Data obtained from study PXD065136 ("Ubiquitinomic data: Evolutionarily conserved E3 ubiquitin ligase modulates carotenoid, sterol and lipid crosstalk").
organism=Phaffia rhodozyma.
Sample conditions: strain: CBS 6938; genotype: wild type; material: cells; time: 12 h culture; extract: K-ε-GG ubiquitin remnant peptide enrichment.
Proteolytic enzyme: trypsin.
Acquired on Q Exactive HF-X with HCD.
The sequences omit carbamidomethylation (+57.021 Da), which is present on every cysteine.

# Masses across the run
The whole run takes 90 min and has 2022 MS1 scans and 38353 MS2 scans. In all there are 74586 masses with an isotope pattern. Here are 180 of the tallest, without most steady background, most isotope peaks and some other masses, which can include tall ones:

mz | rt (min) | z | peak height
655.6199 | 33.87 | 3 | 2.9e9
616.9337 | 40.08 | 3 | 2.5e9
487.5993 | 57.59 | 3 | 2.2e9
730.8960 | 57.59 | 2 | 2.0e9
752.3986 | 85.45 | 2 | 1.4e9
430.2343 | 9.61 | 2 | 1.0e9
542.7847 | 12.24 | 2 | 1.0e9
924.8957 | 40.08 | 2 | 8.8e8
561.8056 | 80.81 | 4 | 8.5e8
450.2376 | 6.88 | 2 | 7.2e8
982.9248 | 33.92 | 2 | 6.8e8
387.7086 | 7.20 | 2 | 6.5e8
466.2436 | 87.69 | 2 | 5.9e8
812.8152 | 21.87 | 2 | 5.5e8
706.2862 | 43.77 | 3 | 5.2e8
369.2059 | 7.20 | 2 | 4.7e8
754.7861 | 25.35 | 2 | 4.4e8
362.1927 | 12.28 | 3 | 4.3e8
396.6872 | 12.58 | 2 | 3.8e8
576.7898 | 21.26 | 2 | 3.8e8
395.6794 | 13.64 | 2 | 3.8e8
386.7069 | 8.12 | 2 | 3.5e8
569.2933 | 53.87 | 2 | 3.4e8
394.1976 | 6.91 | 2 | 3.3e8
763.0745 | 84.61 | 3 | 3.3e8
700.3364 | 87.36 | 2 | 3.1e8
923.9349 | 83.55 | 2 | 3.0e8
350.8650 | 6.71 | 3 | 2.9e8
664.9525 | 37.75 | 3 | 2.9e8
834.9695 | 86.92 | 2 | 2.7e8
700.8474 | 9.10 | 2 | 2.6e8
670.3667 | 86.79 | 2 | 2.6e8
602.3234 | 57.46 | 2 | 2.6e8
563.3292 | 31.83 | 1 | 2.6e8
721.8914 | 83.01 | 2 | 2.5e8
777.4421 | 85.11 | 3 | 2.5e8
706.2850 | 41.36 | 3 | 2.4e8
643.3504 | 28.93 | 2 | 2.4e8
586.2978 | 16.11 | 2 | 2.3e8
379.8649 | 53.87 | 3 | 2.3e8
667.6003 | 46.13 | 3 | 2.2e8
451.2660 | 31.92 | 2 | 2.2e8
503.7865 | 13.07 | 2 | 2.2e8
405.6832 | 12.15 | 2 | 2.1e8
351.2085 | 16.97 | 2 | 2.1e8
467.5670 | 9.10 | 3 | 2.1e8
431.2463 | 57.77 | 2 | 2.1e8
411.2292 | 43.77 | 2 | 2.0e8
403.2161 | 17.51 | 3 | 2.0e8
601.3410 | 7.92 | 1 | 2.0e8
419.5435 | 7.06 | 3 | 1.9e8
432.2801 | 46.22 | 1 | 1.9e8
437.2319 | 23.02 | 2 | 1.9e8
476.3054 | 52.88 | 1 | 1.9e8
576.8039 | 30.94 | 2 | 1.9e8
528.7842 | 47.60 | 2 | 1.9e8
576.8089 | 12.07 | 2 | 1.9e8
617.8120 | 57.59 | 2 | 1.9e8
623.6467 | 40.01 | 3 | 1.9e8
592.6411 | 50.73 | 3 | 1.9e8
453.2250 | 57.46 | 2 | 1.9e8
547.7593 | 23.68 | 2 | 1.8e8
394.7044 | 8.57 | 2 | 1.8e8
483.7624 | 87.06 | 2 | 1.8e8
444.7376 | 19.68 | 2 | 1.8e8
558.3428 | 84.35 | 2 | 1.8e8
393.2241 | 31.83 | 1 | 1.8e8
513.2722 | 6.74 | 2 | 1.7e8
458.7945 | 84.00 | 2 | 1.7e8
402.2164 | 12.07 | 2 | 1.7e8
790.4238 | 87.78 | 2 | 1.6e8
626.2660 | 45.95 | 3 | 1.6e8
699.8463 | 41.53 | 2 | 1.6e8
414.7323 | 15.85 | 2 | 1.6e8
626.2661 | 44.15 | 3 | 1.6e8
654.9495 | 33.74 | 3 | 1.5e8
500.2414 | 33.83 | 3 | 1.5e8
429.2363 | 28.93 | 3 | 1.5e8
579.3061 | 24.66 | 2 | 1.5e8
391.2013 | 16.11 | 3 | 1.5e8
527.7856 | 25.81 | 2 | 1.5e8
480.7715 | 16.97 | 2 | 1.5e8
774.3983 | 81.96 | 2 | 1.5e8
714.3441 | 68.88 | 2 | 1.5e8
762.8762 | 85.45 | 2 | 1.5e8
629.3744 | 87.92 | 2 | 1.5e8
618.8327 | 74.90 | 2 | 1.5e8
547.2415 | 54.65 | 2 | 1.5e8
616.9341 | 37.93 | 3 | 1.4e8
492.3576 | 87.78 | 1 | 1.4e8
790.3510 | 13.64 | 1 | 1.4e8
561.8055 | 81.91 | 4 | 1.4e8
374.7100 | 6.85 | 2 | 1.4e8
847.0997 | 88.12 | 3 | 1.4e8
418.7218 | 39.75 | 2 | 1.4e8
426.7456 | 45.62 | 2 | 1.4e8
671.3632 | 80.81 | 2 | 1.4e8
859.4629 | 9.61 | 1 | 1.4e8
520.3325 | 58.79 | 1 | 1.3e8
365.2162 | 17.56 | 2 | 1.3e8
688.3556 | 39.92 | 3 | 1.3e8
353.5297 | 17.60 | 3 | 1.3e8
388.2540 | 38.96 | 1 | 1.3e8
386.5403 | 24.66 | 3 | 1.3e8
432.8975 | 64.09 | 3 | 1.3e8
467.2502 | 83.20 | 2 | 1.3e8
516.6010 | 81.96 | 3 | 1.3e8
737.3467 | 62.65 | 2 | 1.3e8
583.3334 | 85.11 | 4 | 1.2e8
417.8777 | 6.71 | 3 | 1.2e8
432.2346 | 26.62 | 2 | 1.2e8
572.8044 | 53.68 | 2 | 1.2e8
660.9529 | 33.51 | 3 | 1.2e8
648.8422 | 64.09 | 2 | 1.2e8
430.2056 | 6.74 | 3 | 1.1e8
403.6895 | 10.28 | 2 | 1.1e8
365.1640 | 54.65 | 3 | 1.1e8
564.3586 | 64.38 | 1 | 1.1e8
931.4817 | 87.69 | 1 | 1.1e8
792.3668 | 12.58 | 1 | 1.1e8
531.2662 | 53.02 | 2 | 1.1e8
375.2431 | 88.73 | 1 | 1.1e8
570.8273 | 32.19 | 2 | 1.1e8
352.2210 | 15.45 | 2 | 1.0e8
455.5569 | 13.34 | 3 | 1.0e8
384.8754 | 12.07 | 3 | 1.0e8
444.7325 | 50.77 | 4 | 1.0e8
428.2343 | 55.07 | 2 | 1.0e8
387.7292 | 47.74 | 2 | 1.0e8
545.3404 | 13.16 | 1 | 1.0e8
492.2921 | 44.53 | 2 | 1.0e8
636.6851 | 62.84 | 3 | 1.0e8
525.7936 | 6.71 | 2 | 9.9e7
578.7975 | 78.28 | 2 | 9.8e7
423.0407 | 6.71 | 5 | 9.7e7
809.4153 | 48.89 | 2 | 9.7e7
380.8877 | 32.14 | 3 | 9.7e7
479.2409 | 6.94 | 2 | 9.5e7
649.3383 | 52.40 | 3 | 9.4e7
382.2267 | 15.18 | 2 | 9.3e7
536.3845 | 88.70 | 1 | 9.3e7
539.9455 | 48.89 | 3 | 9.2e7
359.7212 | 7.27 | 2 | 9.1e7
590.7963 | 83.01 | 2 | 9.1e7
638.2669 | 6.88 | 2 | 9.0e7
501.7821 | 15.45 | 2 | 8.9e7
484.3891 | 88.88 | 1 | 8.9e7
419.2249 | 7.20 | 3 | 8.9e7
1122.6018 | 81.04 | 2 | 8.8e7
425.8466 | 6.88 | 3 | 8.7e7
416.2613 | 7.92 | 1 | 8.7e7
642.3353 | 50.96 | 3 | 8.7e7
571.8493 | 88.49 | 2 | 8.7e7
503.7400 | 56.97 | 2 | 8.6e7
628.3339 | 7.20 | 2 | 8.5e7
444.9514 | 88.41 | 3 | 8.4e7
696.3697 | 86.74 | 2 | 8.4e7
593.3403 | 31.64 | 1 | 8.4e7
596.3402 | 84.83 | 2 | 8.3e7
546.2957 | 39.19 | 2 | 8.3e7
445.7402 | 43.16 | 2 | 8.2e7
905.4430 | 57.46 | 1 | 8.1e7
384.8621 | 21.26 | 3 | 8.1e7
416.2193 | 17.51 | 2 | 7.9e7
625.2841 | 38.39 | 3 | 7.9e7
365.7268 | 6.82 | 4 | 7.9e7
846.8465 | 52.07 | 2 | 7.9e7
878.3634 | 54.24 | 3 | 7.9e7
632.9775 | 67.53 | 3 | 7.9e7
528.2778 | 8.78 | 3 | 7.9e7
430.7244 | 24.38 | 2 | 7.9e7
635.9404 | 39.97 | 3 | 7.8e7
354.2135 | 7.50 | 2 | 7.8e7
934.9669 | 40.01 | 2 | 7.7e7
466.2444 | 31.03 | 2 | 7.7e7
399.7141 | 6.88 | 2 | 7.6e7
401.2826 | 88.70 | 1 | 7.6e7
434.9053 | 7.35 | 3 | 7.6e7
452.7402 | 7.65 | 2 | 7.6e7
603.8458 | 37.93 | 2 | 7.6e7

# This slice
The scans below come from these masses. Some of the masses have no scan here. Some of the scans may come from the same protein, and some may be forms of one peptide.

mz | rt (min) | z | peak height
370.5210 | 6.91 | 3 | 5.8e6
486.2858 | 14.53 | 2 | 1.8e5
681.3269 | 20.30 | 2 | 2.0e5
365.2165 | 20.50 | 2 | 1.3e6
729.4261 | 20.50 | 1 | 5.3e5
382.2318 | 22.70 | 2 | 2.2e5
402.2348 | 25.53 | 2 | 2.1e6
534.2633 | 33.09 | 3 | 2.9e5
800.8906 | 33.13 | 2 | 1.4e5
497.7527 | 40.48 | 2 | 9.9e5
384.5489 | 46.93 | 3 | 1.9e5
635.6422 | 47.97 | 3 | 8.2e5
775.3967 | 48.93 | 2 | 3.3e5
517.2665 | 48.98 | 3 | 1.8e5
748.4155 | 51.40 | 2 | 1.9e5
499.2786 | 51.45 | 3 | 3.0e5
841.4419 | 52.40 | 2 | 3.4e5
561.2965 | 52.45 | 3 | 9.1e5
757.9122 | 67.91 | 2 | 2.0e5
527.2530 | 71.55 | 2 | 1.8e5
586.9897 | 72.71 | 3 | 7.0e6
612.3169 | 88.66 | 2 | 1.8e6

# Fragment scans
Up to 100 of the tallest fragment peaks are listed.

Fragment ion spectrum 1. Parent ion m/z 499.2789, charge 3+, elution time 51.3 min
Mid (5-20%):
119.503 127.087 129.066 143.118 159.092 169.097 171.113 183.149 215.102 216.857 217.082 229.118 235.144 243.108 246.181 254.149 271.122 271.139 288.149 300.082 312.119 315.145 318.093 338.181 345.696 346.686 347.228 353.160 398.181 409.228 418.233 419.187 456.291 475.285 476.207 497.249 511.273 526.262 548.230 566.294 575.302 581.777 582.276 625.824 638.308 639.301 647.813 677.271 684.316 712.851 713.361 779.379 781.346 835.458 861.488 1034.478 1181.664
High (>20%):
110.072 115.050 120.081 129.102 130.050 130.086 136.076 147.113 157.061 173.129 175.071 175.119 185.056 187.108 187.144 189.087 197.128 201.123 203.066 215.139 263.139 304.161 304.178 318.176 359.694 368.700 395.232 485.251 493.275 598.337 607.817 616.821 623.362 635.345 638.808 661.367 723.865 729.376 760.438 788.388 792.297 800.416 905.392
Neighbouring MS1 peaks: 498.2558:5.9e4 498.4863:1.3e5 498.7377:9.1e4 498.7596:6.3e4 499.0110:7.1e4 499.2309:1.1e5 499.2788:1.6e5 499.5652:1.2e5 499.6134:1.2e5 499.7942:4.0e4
Marked peaks: 147.113 (y1 +K) | 246.181 (y2 +V) | 347.228 (y3 +T) | 475.285 (y4 +Q) | 661.367 (y5 +W) | 760.438 (y6 +V) | 861.488 (y7 +T) | 288.149 (b2 +MR) | 635.345 (b5 +PLH) | 318.176 (b5++) | 368.700 (b6++ +T) | 835.458 (b7 +V) | 418.233 (b7++) | 511.273 (b8++ +W) | 575.302 (b9++ +Q) | 625.824 (b10++ +T) | 129.102 (y1-H2O) | 130.086 (y1-NH3) | 271.122 (b2-NH3) | 359.694 (b6-H2O++) | 409.228 (b7-H2O++) | 566.294 (b9-H2O++) | 616.821 (b10-H2O++) | 493.275 (p-H2O+++) | 338.181 (int HTV) | 110.072 (immonium H) | 159.092 (immonium W)
First choice: MRPLHTVWQTVK - 0.99

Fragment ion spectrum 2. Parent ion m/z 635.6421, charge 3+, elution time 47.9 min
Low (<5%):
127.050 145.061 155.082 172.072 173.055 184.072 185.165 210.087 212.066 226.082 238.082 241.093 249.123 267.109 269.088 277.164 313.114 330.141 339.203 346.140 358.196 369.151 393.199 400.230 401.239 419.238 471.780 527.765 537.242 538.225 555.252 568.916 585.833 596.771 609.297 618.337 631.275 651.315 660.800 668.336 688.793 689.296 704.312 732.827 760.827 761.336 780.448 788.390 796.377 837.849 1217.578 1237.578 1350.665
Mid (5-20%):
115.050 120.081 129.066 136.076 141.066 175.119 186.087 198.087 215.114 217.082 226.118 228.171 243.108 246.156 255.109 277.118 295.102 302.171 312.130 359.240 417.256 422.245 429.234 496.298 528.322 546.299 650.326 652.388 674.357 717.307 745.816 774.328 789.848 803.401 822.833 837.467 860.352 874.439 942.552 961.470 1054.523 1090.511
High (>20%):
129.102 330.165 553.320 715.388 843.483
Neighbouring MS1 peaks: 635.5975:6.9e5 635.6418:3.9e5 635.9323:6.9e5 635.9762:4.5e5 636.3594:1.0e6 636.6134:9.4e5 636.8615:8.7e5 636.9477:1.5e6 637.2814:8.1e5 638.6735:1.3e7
Marked peaks: 175.119 (y1 +R) | 417.256 (y2 +K[GG]) | 546.299 (y3 +E) | 674.357 (y4 +Q) | 803.401 (y5 +E) | 874.439 (y6 +A) | 961.470 (y7 +S) | 1090.511 (y8 +E) | 1237.578 (y9 +F) | 1350.665 (y10 +I) | 788.390 (y12++ +PQ) | 243.108 (b2 +QN) | 330.141 (b3 +S) | 555.252 (b5 +PQ) | 668.336 (b6 +I) | 400.230 (y2-NH3) | 393.199 (y5-H2O++) | 226.082 (b2-NH3) | 312.130 (b3-H2O) | 313.114 (b3-NH3) | 537.242 (b5-H2O) | 538.225 (b5-NH3) | 650.326 (b6-H2O) | 651.315 (b6-NH3) | 215.114 (a2) | 339.203 (int PQI) | 120.081 (immonium F)
First choice: QNSPQIFESAEQEK[GG]R - 0.99

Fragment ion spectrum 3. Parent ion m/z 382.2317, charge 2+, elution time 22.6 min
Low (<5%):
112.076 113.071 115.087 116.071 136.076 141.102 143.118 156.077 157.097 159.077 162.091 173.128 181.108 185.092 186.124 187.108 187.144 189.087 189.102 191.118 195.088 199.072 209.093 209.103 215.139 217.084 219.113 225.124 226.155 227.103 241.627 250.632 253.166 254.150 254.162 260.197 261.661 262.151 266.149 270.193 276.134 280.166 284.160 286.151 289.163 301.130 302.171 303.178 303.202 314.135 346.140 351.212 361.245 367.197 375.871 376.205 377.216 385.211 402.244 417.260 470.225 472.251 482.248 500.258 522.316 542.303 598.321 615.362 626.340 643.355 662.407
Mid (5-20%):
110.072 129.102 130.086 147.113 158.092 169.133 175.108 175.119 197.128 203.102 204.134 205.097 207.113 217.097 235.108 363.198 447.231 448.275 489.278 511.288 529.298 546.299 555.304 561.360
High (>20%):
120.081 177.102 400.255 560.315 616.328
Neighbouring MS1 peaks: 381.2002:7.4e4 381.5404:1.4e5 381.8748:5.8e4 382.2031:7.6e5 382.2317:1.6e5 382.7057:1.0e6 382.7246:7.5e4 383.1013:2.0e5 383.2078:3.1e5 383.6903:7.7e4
Marked peaks: 147.113 (y1 +K) | 260.197 (y2 +I) | 361.245 (y3 +T) | 448.275 (y4 +S) | 561.360 (y5 +L) | 662.407 (y6 +T) | 203.102 (b2 +TT) | 129.102 (y1-H2O) | 130.086 (y1-NH3) | 185.092 (b2-H2O) | 385.211 (b4-H2O) | 175.108 (a2)
First choice: TTLSTIK - 0.90

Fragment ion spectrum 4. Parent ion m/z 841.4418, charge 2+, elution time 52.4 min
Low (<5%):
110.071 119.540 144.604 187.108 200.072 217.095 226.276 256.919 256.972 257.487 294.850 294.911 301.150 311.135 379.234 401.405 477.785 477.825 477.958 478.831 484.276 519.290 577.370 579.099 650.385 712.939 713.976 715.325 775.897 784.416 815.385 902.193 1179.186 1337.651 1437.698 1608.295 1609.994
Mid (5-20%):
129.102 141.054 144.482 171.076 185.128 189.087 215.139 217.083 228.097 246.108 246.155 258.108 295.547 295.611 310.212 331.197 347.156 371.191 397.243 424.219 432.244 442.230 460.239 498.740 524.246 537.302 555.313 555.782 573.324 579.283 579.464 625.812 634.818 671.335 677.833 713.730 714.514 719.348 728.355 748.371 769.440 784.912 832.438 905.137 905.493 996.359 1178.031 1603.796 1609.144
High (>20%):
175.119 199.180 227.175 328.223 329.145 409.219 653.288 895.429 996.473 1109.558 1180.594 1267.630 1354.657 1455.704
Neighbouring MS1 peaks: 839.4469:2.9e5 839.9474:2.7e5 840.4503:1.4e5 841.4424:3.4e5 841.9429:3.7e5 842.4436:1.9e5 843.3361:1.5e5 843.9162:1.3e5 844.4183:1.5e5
Marked peaks: 175.119 (y1 +R) | 246.155 (y2 +A) | 409.219 (y3 +Y) | 524.246 (y4 +D) | 653.288 (y5 +E) | 895.429 (y6 +K[GG]) | 996.473 (y7 +T) | 498.740 (y7++) | 1109.558 (y8 +I) | 1180.594 (y9 +A) | 1267.630 (y10 +S) | 1354.657 (y11 +S) | 677.833 (y11++) | 1455.704 (y12 +T) | 728.355 (y12++) | 227.175 (b2 +LL) | 328.223 (b3 +T) | 573.324 (b6 +SSA) | 1437.698 (y12-H2O) | 719.348 (y12-H2O++) | 775.897 (y13-H2O++) | 310.212 (b3-H2O) | 397.243 (b4-H2O) | 484.276 (b5-H2O) | 555.313 (b6-H2O) | 769.440 (b8-H2O) | 199.180 (a2) | 832.438 (p-H2O++) | 171.076 (int TS-H2O) | 185.128 (int AI) | 189.087 (int TS) | 215.139 (int LT) | 228.097 (int SSA-H2O) | 246.108 (int SSA) | 347.156 (int TSSA)
First choice: LLTSSAITK[GG]EDYAR - 0.99

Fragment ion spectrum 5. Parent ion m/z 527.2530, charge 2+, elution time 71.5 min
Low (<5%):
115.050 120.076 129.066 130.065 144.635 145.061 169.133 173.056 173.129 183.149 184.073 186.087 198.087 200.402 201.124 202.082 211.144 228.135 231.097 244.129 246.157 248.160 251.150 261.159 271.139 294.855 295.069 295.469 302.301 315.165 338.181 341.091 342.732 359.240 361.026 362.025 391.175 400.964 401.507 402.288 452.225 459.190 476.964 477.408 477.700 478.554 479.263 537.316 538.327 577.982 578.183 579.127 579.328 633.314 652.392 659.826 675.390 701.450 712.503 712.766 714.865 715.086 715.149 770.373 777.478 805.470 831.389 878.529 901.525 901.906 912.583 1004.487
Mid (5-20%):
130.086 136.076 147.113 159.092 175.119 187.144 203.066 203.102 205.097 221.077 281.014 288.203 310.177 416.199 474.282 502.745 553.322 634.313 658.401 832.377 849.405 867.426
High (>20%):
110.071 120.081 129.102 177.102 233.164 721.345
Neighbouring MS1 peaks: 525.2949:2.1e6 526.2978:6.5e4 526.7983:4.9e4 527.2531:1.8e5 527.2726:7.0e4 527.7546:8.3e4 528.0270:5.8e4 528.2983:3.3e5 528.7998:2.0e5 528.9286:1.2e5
Marked peaks: 175.119 (y1 +R) | 288.203 (y2 +L) | 474.282 (y3 +W) | 634.313 (y4 +C) | 721.345 (y5 +S) | 849.405 (y6 +Q) | 205.097 (b2 +GF) | 831.389 (y6-H2O) | 832.377 (y6-NH3) | 416.199 (y6-H2O++) | 177.102 (a2) | 120.081 (immonium F) | 159.092 (immonium W)
First choice: GFQSCWLR - 0.99

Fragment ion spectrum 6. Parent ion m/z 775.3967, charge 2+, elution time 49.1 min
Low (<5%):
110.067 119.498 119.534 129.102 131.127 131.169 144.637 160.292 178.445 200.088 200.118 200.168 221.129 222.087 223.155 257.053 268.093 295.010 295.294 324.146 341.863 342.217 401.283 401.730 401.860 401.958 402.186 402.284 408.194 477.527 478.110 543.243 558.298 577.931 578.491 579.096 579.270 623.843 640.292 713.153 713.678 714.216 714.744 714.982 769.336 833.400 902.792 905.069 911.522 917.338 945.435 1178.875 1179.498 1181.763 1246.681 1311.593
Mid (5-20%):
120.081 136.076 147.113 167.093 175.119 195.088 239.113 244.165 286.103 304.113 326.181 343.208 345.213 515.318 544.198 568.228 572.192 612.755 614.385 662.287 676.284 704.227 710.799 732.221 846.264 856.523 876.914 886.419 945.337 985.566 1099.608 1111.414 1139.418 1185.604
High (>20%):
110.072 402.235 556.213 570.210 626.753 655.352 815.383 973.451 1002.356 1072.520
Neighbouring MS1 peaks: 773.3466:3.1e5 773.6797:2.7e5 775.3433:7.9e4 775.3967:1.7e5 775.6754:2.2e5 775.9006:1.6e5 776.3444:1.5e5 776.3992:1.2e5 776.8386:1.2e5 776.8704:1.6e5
Marked peaks: 147.113 (y1 +K) | 345.213 (y3 +PT) | 402.235 (y4 +G) | 515.318 (y5 +L) | 614.385 (y6 +V) | 856.523 (y7 +K[GG]) | 985.566 (y8 +E) | 1099.608 (y9 +N) | 1246.681 (y10 +F) | 623.843 (y10++) | 304.113 (b3 +DST) | 129.102 (y1-H2O) | 286.103 (b3-H2O) | 120.081 (immonium F)
First choice: DSTFNEK[GG]VLGPTK - 0.90

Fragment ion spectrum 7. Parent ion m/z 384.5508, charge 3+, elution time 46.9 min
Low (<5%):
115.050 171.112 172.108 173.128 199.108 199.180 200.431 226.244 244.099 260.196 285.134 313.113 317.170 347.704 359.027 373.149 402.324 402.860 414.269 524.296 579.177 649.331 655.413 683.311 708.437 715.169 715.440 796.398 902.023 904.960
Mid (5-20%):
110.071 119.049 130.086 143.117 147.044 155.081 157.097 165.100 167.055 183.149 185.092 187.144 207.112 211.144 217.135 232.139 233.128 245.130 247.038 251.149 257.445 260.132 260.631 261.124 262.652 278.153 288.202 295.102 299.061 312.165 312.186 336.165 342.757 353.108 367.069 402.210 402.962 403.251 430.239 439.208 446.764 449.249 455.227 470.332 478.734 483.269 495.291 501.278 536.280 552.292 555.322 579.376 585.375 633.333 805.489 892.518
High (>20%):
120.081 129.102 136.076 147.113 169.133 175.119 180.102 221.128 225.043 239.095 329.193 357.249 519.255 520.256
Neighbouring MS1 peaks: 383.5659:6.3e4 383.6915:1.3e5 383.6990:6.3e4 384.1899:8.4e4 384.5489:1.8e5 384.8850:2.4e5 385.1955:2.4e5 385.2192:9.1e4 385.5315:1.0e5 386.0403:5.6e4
Marked peaks: 175.119 (y1 +R) | 232.139 (y2 +G) | 329.193 (y3 +P) | 165.100 (y3++) | 430.239 (y4 +T) | 501.278 (y5 +A) | 155.081 (b2 +GP) | 439.208 (b4 +HF) | 552.292 (b5 +I) | 312.165 (y3-NH3) | 207.112 (y4-NH3++) | 483.269 (y5-H2O) | 524.296 (a5) | 110.071 (immonium H) | 120.081 (immonium F)
First choice: GPHFIVATPGR - 0.99

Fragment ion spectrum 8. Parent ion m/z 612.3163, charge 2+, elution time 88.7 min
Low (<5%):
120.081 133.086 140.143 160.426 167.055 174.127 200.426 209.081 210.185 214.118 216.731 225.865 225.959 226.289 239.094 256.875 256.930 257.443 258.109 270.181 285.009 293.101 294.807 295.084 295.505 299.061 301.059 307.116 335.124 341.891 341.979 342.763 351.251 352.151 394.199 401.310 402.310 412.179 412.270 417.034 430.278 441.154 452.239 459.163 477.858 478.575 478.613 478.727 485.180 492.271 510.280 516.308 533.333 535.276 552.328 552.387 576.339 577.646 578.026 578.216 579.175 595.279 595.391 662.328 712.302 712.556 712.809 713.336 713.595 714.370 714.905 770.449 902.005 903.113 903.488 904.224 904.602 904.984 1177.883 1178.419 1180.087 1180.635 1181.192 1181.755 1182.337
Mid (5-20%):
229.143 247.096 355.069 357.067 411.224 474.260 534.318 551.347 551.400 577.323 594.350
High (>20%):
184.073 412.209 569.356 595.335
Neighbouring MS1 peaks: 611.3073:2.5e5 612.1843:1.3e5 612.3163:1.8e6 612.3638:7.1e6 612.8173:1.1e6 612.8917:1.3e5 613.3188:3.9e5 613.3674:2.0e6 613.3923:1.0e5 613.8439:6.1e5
Marked peaks: nothing assigned
First choice: no reliable match

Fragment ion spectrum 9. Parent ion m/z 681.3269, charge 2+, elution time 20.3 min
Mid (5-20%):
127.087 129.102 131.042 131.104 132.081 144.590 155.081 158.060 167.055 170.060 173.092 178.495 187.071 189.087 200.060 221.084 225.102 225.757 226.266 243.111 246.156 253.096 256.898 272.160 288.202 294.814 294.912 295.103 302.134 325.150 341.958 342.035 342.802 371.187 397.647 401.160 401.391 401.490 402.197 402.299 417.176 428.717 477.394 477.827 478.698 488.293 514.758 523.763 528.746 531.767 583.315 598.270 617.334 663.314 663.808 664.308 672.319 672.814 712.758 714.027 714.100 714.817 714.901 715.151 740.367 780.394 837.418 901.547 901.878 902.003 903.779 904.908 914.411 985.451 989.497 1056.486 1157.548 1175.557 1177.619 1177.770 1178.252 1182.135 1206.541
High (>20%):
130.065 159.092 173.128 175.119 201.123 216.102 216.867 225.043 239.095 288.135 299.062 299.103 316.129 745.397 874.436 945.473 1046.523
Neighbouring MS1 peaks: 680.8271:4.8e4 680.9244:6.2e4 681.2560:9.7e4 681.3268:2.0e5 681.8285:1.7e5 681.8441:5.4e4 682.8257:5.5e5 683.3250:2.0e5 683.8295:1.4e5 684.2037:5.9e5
Marked peaks: 175.119 (y1 +R) | 246.156 (y2 +A) | 488.293 (y3 +K[GG]) | 617.334 (y4 +E) | 745.397 (y5 +Q) | 874.436 (y6 +E) | 945.473 (y7 +A) | 1046.523 (y8 +T) | 523.763 (y8++) | 1175.557 (y9 +E) | 316.129 (b2 +WE) | 417.176 (b3 +T) | 428.717 (y6-H2O++) | 514.758 (y8-H2O++) | 1157.548 (y9-H2O) | 288.135 (a2) | 672.319 (p-H2O++) | 672.814 (p-NH3++) | 302.134 (int ETA) | 159.092 (immonium W)
First choice: WETAEQEK[GG]AR - 0.99

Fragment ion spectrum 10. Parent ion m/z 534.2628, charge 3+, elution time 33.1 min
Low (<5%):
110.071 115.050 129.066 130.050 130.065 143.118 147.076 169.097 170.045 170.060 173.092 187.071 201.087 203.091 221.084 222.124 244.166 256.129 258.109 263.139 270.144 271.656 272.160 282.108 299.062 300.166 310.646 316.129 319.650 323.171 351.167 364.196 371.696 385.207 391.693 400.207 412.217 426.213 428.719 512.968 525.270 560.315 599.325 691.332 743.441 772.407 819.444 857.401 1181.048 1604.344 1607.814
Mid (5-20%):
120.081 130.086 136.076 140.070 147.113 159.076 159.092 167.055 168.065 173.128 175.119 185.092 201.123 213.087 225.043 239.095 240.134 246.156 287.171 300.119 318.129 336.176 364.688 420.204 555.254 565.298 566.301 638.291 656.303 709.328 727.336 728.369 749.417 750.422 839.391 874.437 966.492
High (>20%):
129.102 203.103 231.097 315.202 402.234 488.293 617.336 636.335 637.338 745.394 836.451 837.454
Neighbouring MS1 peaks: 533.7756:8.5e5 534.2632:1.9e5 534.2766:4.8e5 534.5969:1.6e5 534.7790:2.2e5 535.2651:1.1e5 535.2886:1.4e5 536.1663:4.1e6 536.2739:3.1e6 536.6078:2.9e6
Against scan 9, this peptide measures about 239.13 Da heavier. The peaks in common include scan 9's y1, y2, y3, y4, y5 and y6. Moved by the same mass: scan 9's b2 to 555.254 (b4 here), b3 to 656.303 (b5 here).
Marked peaks: 175.119 (y1 +R) | 246.156 (y2 +A) | 488.293 (y3 +K[GG]) | 617.336 (y4 +E) | 745.394 (y5 +Q) | 874.437 (y6 +E) | 240.134 (b2 +[Gln->pyro-Glu]-QK) | 426.213 (b3 +W) | 555.254 (b4 +E) | 656.303 (b5 +T) | 727.336 (b6 +A) | 599.325 (y4-H2O) | 300.166 (y4-H2O++) | 728.369 (y5-NH3) | 364.196 (y5-H2O++) | 364.688 (y5-NH3++) | 428.719 (y6-H2O++) | 222.124 (b2-H2O) | 638.291 (b5-H2O) | 319.650 (b5-H2O++) | 709.328 (b6-H2O) | 159.092 (immonium W)
First choice: [Gln->pyro-Glu]-QKWETAEQEK[GG]AR - 0.99
Likely interfering peptide: TESLAYSPAK/2 at m/z 533.78, with 147.113 (y1) | 231.097 (b2) | 315.202 (y3) | 318.129 (b3) | 402.234 (y4) | 565.298 (y5) | 636.335 (y6) | 749.417 (y7) | 836.451 (y8)

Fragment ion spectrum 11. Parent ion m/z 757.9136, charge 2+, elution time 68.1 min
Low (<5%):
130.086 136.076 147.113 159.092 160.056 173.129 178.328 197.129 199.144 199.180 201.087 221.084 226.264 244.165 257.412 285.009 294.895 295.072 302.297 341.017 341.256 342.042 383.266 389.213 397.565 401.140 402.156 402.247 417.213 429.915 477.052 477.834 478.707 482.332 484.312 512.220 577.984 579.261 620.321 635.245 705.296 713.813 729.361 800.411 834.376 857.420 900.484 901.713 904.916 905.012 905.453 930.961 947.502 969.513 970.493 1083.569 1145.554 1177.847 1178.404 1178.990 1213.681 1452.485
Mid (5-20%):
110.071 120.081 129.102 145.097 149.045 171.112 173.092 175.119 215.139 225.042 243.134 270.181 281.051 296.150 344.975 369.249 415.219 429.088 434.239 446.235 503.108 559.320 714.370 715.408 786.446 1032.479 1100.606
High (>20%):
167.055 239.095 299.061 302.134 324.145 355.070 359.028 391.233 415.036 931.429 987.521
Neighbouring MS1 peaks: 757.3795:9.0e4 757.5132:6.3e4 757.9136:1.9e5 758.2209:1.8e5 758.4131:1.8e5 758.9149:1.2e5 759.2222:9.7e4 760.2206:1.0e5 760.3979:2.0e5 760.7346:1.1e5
Marked peaks: 147.113 (y1 +K) | 389.213 (y3 +NQ) | 446.235 (y4 +G) | 559.320 (y5 +L) | 715.408 (y7 +GV) | 786.446 (y8 +A) | 900.484 (y9 +N) | 987.521 (y10 +S) | 1100.606 (y11 +L) | 1213.681 (y12 +L) | 173.092 (b2 +TA) | 302.134 (b3 +E) | 415.219 (b4 +L) | 800.411 (b8) | 129.102 (y1-H2O) | 130.086 (y1-NH3) | 969.513 (y10-H2O) | 970.493 (y10-NH3) | 1083.569 (y11-NH3) | 145.097 (a2) | 270.181 (int GVL)
First choice: TAELLSNAGVLGNQK - 0.99

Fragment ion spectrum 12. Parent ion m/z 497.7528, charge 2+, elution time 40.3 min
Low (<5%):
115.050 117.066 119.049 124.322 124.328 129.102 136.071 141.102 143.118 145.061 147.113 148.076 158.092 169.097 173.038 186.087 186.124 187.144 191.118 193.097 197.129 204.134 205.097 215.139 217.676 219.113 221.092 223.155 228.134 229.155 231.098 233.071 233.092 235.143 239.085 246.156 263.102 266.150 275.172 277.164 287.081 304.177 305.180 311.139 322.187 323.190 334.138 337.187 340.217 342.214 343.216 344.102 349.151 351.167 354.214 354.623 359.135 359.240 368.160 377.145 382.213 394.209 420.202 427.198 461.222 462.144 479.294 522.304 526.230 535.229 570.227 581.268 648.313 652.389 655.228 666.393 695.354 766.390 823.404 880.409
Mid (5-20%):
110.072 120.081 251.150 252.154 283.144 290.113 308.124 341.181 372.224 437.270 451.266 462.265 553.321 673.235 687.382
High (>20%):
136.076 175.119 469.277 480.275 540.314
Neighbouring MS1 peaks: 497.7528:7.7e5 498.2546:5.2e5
Marked peaks: 147.113 (y1 +K) | 204.134 (y2 +G) | 275.172 (y3 +A) | 372.224 (y4 +P) | 469.277 (y5 +P) | 235.143 (y5++) | 540.314 (y6 +A) | 687.382 (y7 +F) | 145.061 (b2 +SG) | 308.124 (b3 +Y) | 526.230 (b5 +FA) | 129.102 (y1-H2O) | 186.124 (y2-H2O) | 354.214 (y4-H2O) | 290.113 (b3-H2O) | 117.066 (a2) | 141.102 (int AP-CO) | 169.097 (int AP) | 191.118 (int FA-CO) | 193.097 (int GY-CO) | 219.113 (int FA) | 221.092 (int GY) | 266.150 (int APP) | 283.144 (int YF-CO) | 311.139 (int YF) | 337.187 (int APPA) | 368.160 (int GYF) | 120.081 (immonium F) | 136.076 (immonium Y)
First choice: SGYFAPPAGK - 0.99

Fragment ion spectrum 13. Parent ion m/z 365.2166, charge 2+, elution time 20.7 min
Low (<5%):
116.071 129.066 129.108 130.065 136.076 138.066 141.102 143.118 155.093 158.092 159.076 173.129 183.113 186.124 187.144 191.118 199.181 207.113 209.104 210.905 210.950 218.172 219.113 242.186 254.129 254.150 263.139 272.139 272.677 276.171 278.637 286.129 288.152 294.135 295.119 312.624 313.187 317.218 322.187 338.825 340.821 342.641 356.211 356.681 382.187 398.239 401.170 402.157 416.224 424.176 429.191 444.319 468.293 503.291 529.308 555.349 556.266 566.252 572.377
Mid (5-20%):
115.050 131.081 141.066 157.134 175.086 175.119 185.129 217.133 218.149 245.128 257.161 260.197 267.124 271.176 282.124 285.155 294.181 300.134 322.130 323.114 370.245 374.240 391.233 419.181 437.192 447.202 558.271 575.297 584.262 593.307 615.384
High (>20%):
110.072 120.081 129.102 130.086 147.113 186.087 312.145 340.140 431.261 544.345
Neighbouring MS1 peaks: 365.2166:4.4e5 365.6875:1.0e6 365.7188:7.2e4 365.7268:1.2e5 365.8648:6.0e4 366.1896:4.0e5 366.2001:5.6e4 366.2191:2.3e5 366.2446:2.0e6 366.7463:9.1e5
Marked peaks: 147.113 (y1 +K) | 260.197 (y2 +I) | 317.218 (y3 +G) | 374.240 (y4 +G) | 431.261 (y5 +G) | 544.345 (y6 +L) | 272.677 (y6++) | 615.384 (y7 +A) | 115.050 (b2 +GG) | 186.087 (b3 +A) | 129.102 (y1-H2O) | 130.086 (y1-NH3) | 242.186 (y2-H2O) | 158.092 (a3) | 356.211 (p-H2O++) | 285.155 (int LGGG)
First choice: GGALGGGIK - 0.99

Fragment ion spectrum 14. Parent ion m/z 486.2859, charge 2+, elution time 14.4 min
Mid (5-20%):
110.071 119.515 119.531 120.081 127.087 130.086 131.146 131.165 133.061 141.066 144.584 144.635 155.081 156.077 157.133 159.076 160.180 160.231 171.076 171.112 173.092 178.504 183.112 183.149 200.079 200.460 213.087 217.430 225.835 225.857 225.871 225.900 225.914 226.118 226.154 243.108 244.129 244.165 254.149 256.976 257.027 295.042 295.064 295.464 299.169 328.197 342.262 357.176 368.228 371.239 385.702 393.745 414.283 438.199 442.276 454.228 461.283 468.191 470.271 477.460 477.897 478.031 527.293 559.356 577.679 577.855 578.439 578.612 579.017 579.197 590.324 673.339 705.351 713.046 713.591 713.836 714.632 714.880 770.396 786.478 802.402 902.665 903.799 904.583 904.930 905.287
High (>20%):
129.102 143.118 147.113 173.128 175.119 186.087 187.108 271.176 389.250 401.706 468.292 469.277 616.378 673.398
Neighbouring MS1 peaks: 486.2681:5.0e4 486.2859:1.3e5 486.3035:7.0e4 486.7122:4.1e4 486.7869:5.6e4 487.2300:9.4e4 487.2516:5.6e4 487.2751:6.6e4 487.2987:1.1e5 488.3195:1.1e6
Relative to scan 13, the neutral mass is about 242.14 Da heavier. Recurring here: that scan's b3 and y1. Shifted by that mass, divided by the ion's charge: scan 13's y3 to 559.356 (y4 here), y4 to 616.378 (y5 here), y5 to 673.398 (y6 here), y6 to 786.478 (y7 here), y6++ to 393.745 (y7++ here).
Marked peaks: 147.113 (y1 +K) | 389.250 (y2 +K[GG]) | 559.356 (y4 +GI) | 616.378 (y5 +G) | 673.398 (y6 +G) | 786.478 (y7 +L) | 393.745 (y7++) | 186.087 (b3 +GGA) | 299.169 (b4 +L) | 129.102 (y1-H2O) | 130.086 (y1-NH3) | 371.239 (y2-H2O) | 271.176 (a4) | 470.271 (int GGIK[GG])
First choice: GGALGGGIK[GG]K - 0.99

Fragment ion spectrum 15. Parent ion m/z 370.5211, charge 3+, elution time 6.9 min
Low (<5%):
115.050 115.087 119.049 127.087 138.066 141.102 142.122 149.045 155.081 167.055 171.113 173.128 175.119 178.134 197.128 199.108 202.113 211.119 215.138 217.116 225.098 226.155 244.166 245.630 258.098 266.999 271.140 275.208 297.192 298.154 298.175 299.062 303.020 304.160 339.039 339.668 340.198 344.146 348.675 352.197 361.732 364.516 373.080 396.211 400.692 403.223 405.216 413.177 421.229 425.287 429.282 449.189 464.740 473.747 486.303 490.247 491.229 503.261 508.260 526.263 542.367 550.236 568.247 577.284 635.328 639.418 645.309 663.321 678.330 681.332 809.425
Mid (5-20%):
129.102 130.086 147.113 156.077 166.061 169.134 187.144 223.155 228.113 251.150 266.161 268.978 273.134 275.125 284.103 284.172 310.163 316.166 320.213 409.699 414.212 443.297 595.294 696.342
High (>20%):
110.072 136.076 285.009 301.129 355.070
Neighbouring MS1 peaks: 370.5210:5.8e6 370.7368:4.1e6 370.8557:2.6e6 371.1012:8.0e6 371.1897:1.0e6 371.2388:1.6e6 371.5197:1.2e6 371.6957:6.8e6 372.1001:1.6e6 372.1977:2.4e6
Marked peaks: 147.113 (y1 +K) | 284.172 (y2 +H) | 421.229 (y3 +H) | 211.119 (y3++) | 508.260 (y4 +S) | 595.294 (y5 +S) | 298.154 (y5++) | 696.342 (y6 +T) | 348.675 (y6++) | 809.425 (y7 +L) | 405.216 (y7++) | 473.747 (y8++ +H) | 316.166 (y8+++) | 301.129 (b2 +YH) | 414.212 (b3 +L) | 129.102 (y1-H2O) | 130.086 (y1-NH3) | 266.161 (y2-H2O) | 403.223 (y3-H2O) | 490.247 (y4-H2O) | 245.630 (y4-H2O++) | 577.284 (y5-H2O) | 678.330 (y6-H2O) | 339.668 (y6-H2O++) | 396.211 (y7-H2O++) | 464.740 (y8-H2O++) | 273.134 (a2) | 364.516 (p-H2O+++) | 352.197 (int HLT) | 413.177 (int TSSH) | 449.189 (int SSHH) | 110.072 (immonium H) | 136.076 (immonium Y)
First choice: YHLTSSHHK - 0.99

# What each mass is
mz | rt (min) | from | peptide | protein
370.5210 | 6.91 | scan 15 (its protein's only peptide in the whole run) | YHLTSSHHK | Cytochrome c oxidase subunit 3 (A0A0F7SKU0) (rests on one peptide)
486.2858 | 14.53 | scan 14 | GGALGGGIK[GG]K | Uncharacterized conserved protein (A0A0F7SJQ7)
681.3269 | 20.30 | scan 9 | WETAEQEK[GG]AR | Arrestin C-terminal-like domain-containing protein (A0A0F7SSP6)
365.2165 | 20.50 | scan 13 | GGALGGGIK | Uncharacterized conserved protein (A0A0F7SJQ7)
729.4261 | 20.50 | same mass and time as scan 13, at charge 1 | GGALGGGIK | Uncharacterized conserved protein (A0A0F7SJQ7)
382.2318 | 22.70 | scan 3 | TTLSTIK | Mitochondrial carrier protein (A0A0F7SM60)
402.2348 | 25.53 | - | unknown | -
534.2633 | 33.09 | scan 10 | [Gln->pyro-Glu]-QKWETAEQEK[GG]AR | Arrestin C-terminal-like domain-containing protein (A0A0F7SSP6)
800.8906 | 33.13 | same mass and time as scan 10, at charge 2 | [Gln->pyro-Glu]-QKWETAEQEK[GG]AR | Arrestin C-terminal-like domain-containing protein (A0A0F7SSP6)
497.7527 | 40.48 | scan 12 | SGYFAPPAGK | Uncharacterized protein (A0A0F7SIH4)
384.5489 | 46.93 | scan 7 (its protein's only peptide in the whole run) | GPHFIVATPGR | Atp-dependent rrna helicase rrp3 (A0A0F7SWE2) (rests on one peptide)
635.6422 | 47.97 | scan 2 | QNSPQIFESAEQEK[GG]R | Arrestin C-terminal-like domain-containing protein (A0A0F7SSP6)
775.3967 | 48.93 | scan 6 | DSTFNEK[GG]VLGPTK | non-specific serine/threonine protein kinase (A0A0F7SYN7)
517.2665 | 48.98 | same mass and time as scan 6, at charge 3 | DSTFNEK[GG]VLGPTK | non-specific serine/threonine protein kinase (A0A0F7SYN7)
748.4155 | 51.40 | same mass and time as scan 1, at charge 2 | MRPLHTVWQTVK | Uncharacterized protein (A0A0F7SIH4)
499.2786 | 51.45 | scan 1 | MRPLHTVWQTVK | Uncharacterized protein (A0A0F7SIH4)
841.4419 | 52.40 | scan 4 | LLTSSAITK[GG]EDYAR | non-specific serine/threonine protein kinase (A0A0F7SYN7)
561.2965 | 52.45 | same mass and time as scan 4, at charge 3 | LLTSSAITK[GG]EDYAR | non-specific serine/threonine protein kinase (A0A0F7SYN7)
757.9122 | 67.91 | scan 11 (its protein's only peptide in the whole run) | TAELLSNAGVLGNQK | AAA-type ATPase (A0A0F7SL42) (rests on one peptide)
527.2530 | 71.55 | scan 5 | GFQSCWLR | Mitochondrial carrier protein (A0A0F7SM60)
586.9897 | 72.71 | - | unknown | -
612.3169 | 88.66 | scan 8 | unknown | -

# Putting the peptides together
- Scans 1 and 12: 2 peptides of Uncharacterized protein (A0A0F7SIH4, Phaffia rhodozyma). These scans cover residues 1-12 and 68-77 of its 85 residues.
- Scans 2, 9 and 10: 3 peptides of Arrestin C-terminal-like domain-containing protein (A0A0F7SSP6, Phaffia rhodozyma). These scans cover residues 722-736 and 787-798 of its 1031 residues.
- Scans 3 and 5: 2 peptides of Mitochondrial carrier protein (A0A0F7SM60, Phaffia rhodozyma). These scans cover residues 168-175 and 266-272 of its 312 residues.
- Scans 4 and 6: 2 peptides of non-specific serine/threonine protein kinase (A0A0F7SYN7, Phaffia rhodozyma). These scans cover residues 183-196 and 302-314 of its 686 residues.
- Scans 13 and 14: 2 peptides of Uncharacterized conserved protein (A0A0F7SJQ7, Phaffia rhodozyma). These scans cover residues 50-59 of its 64 residues.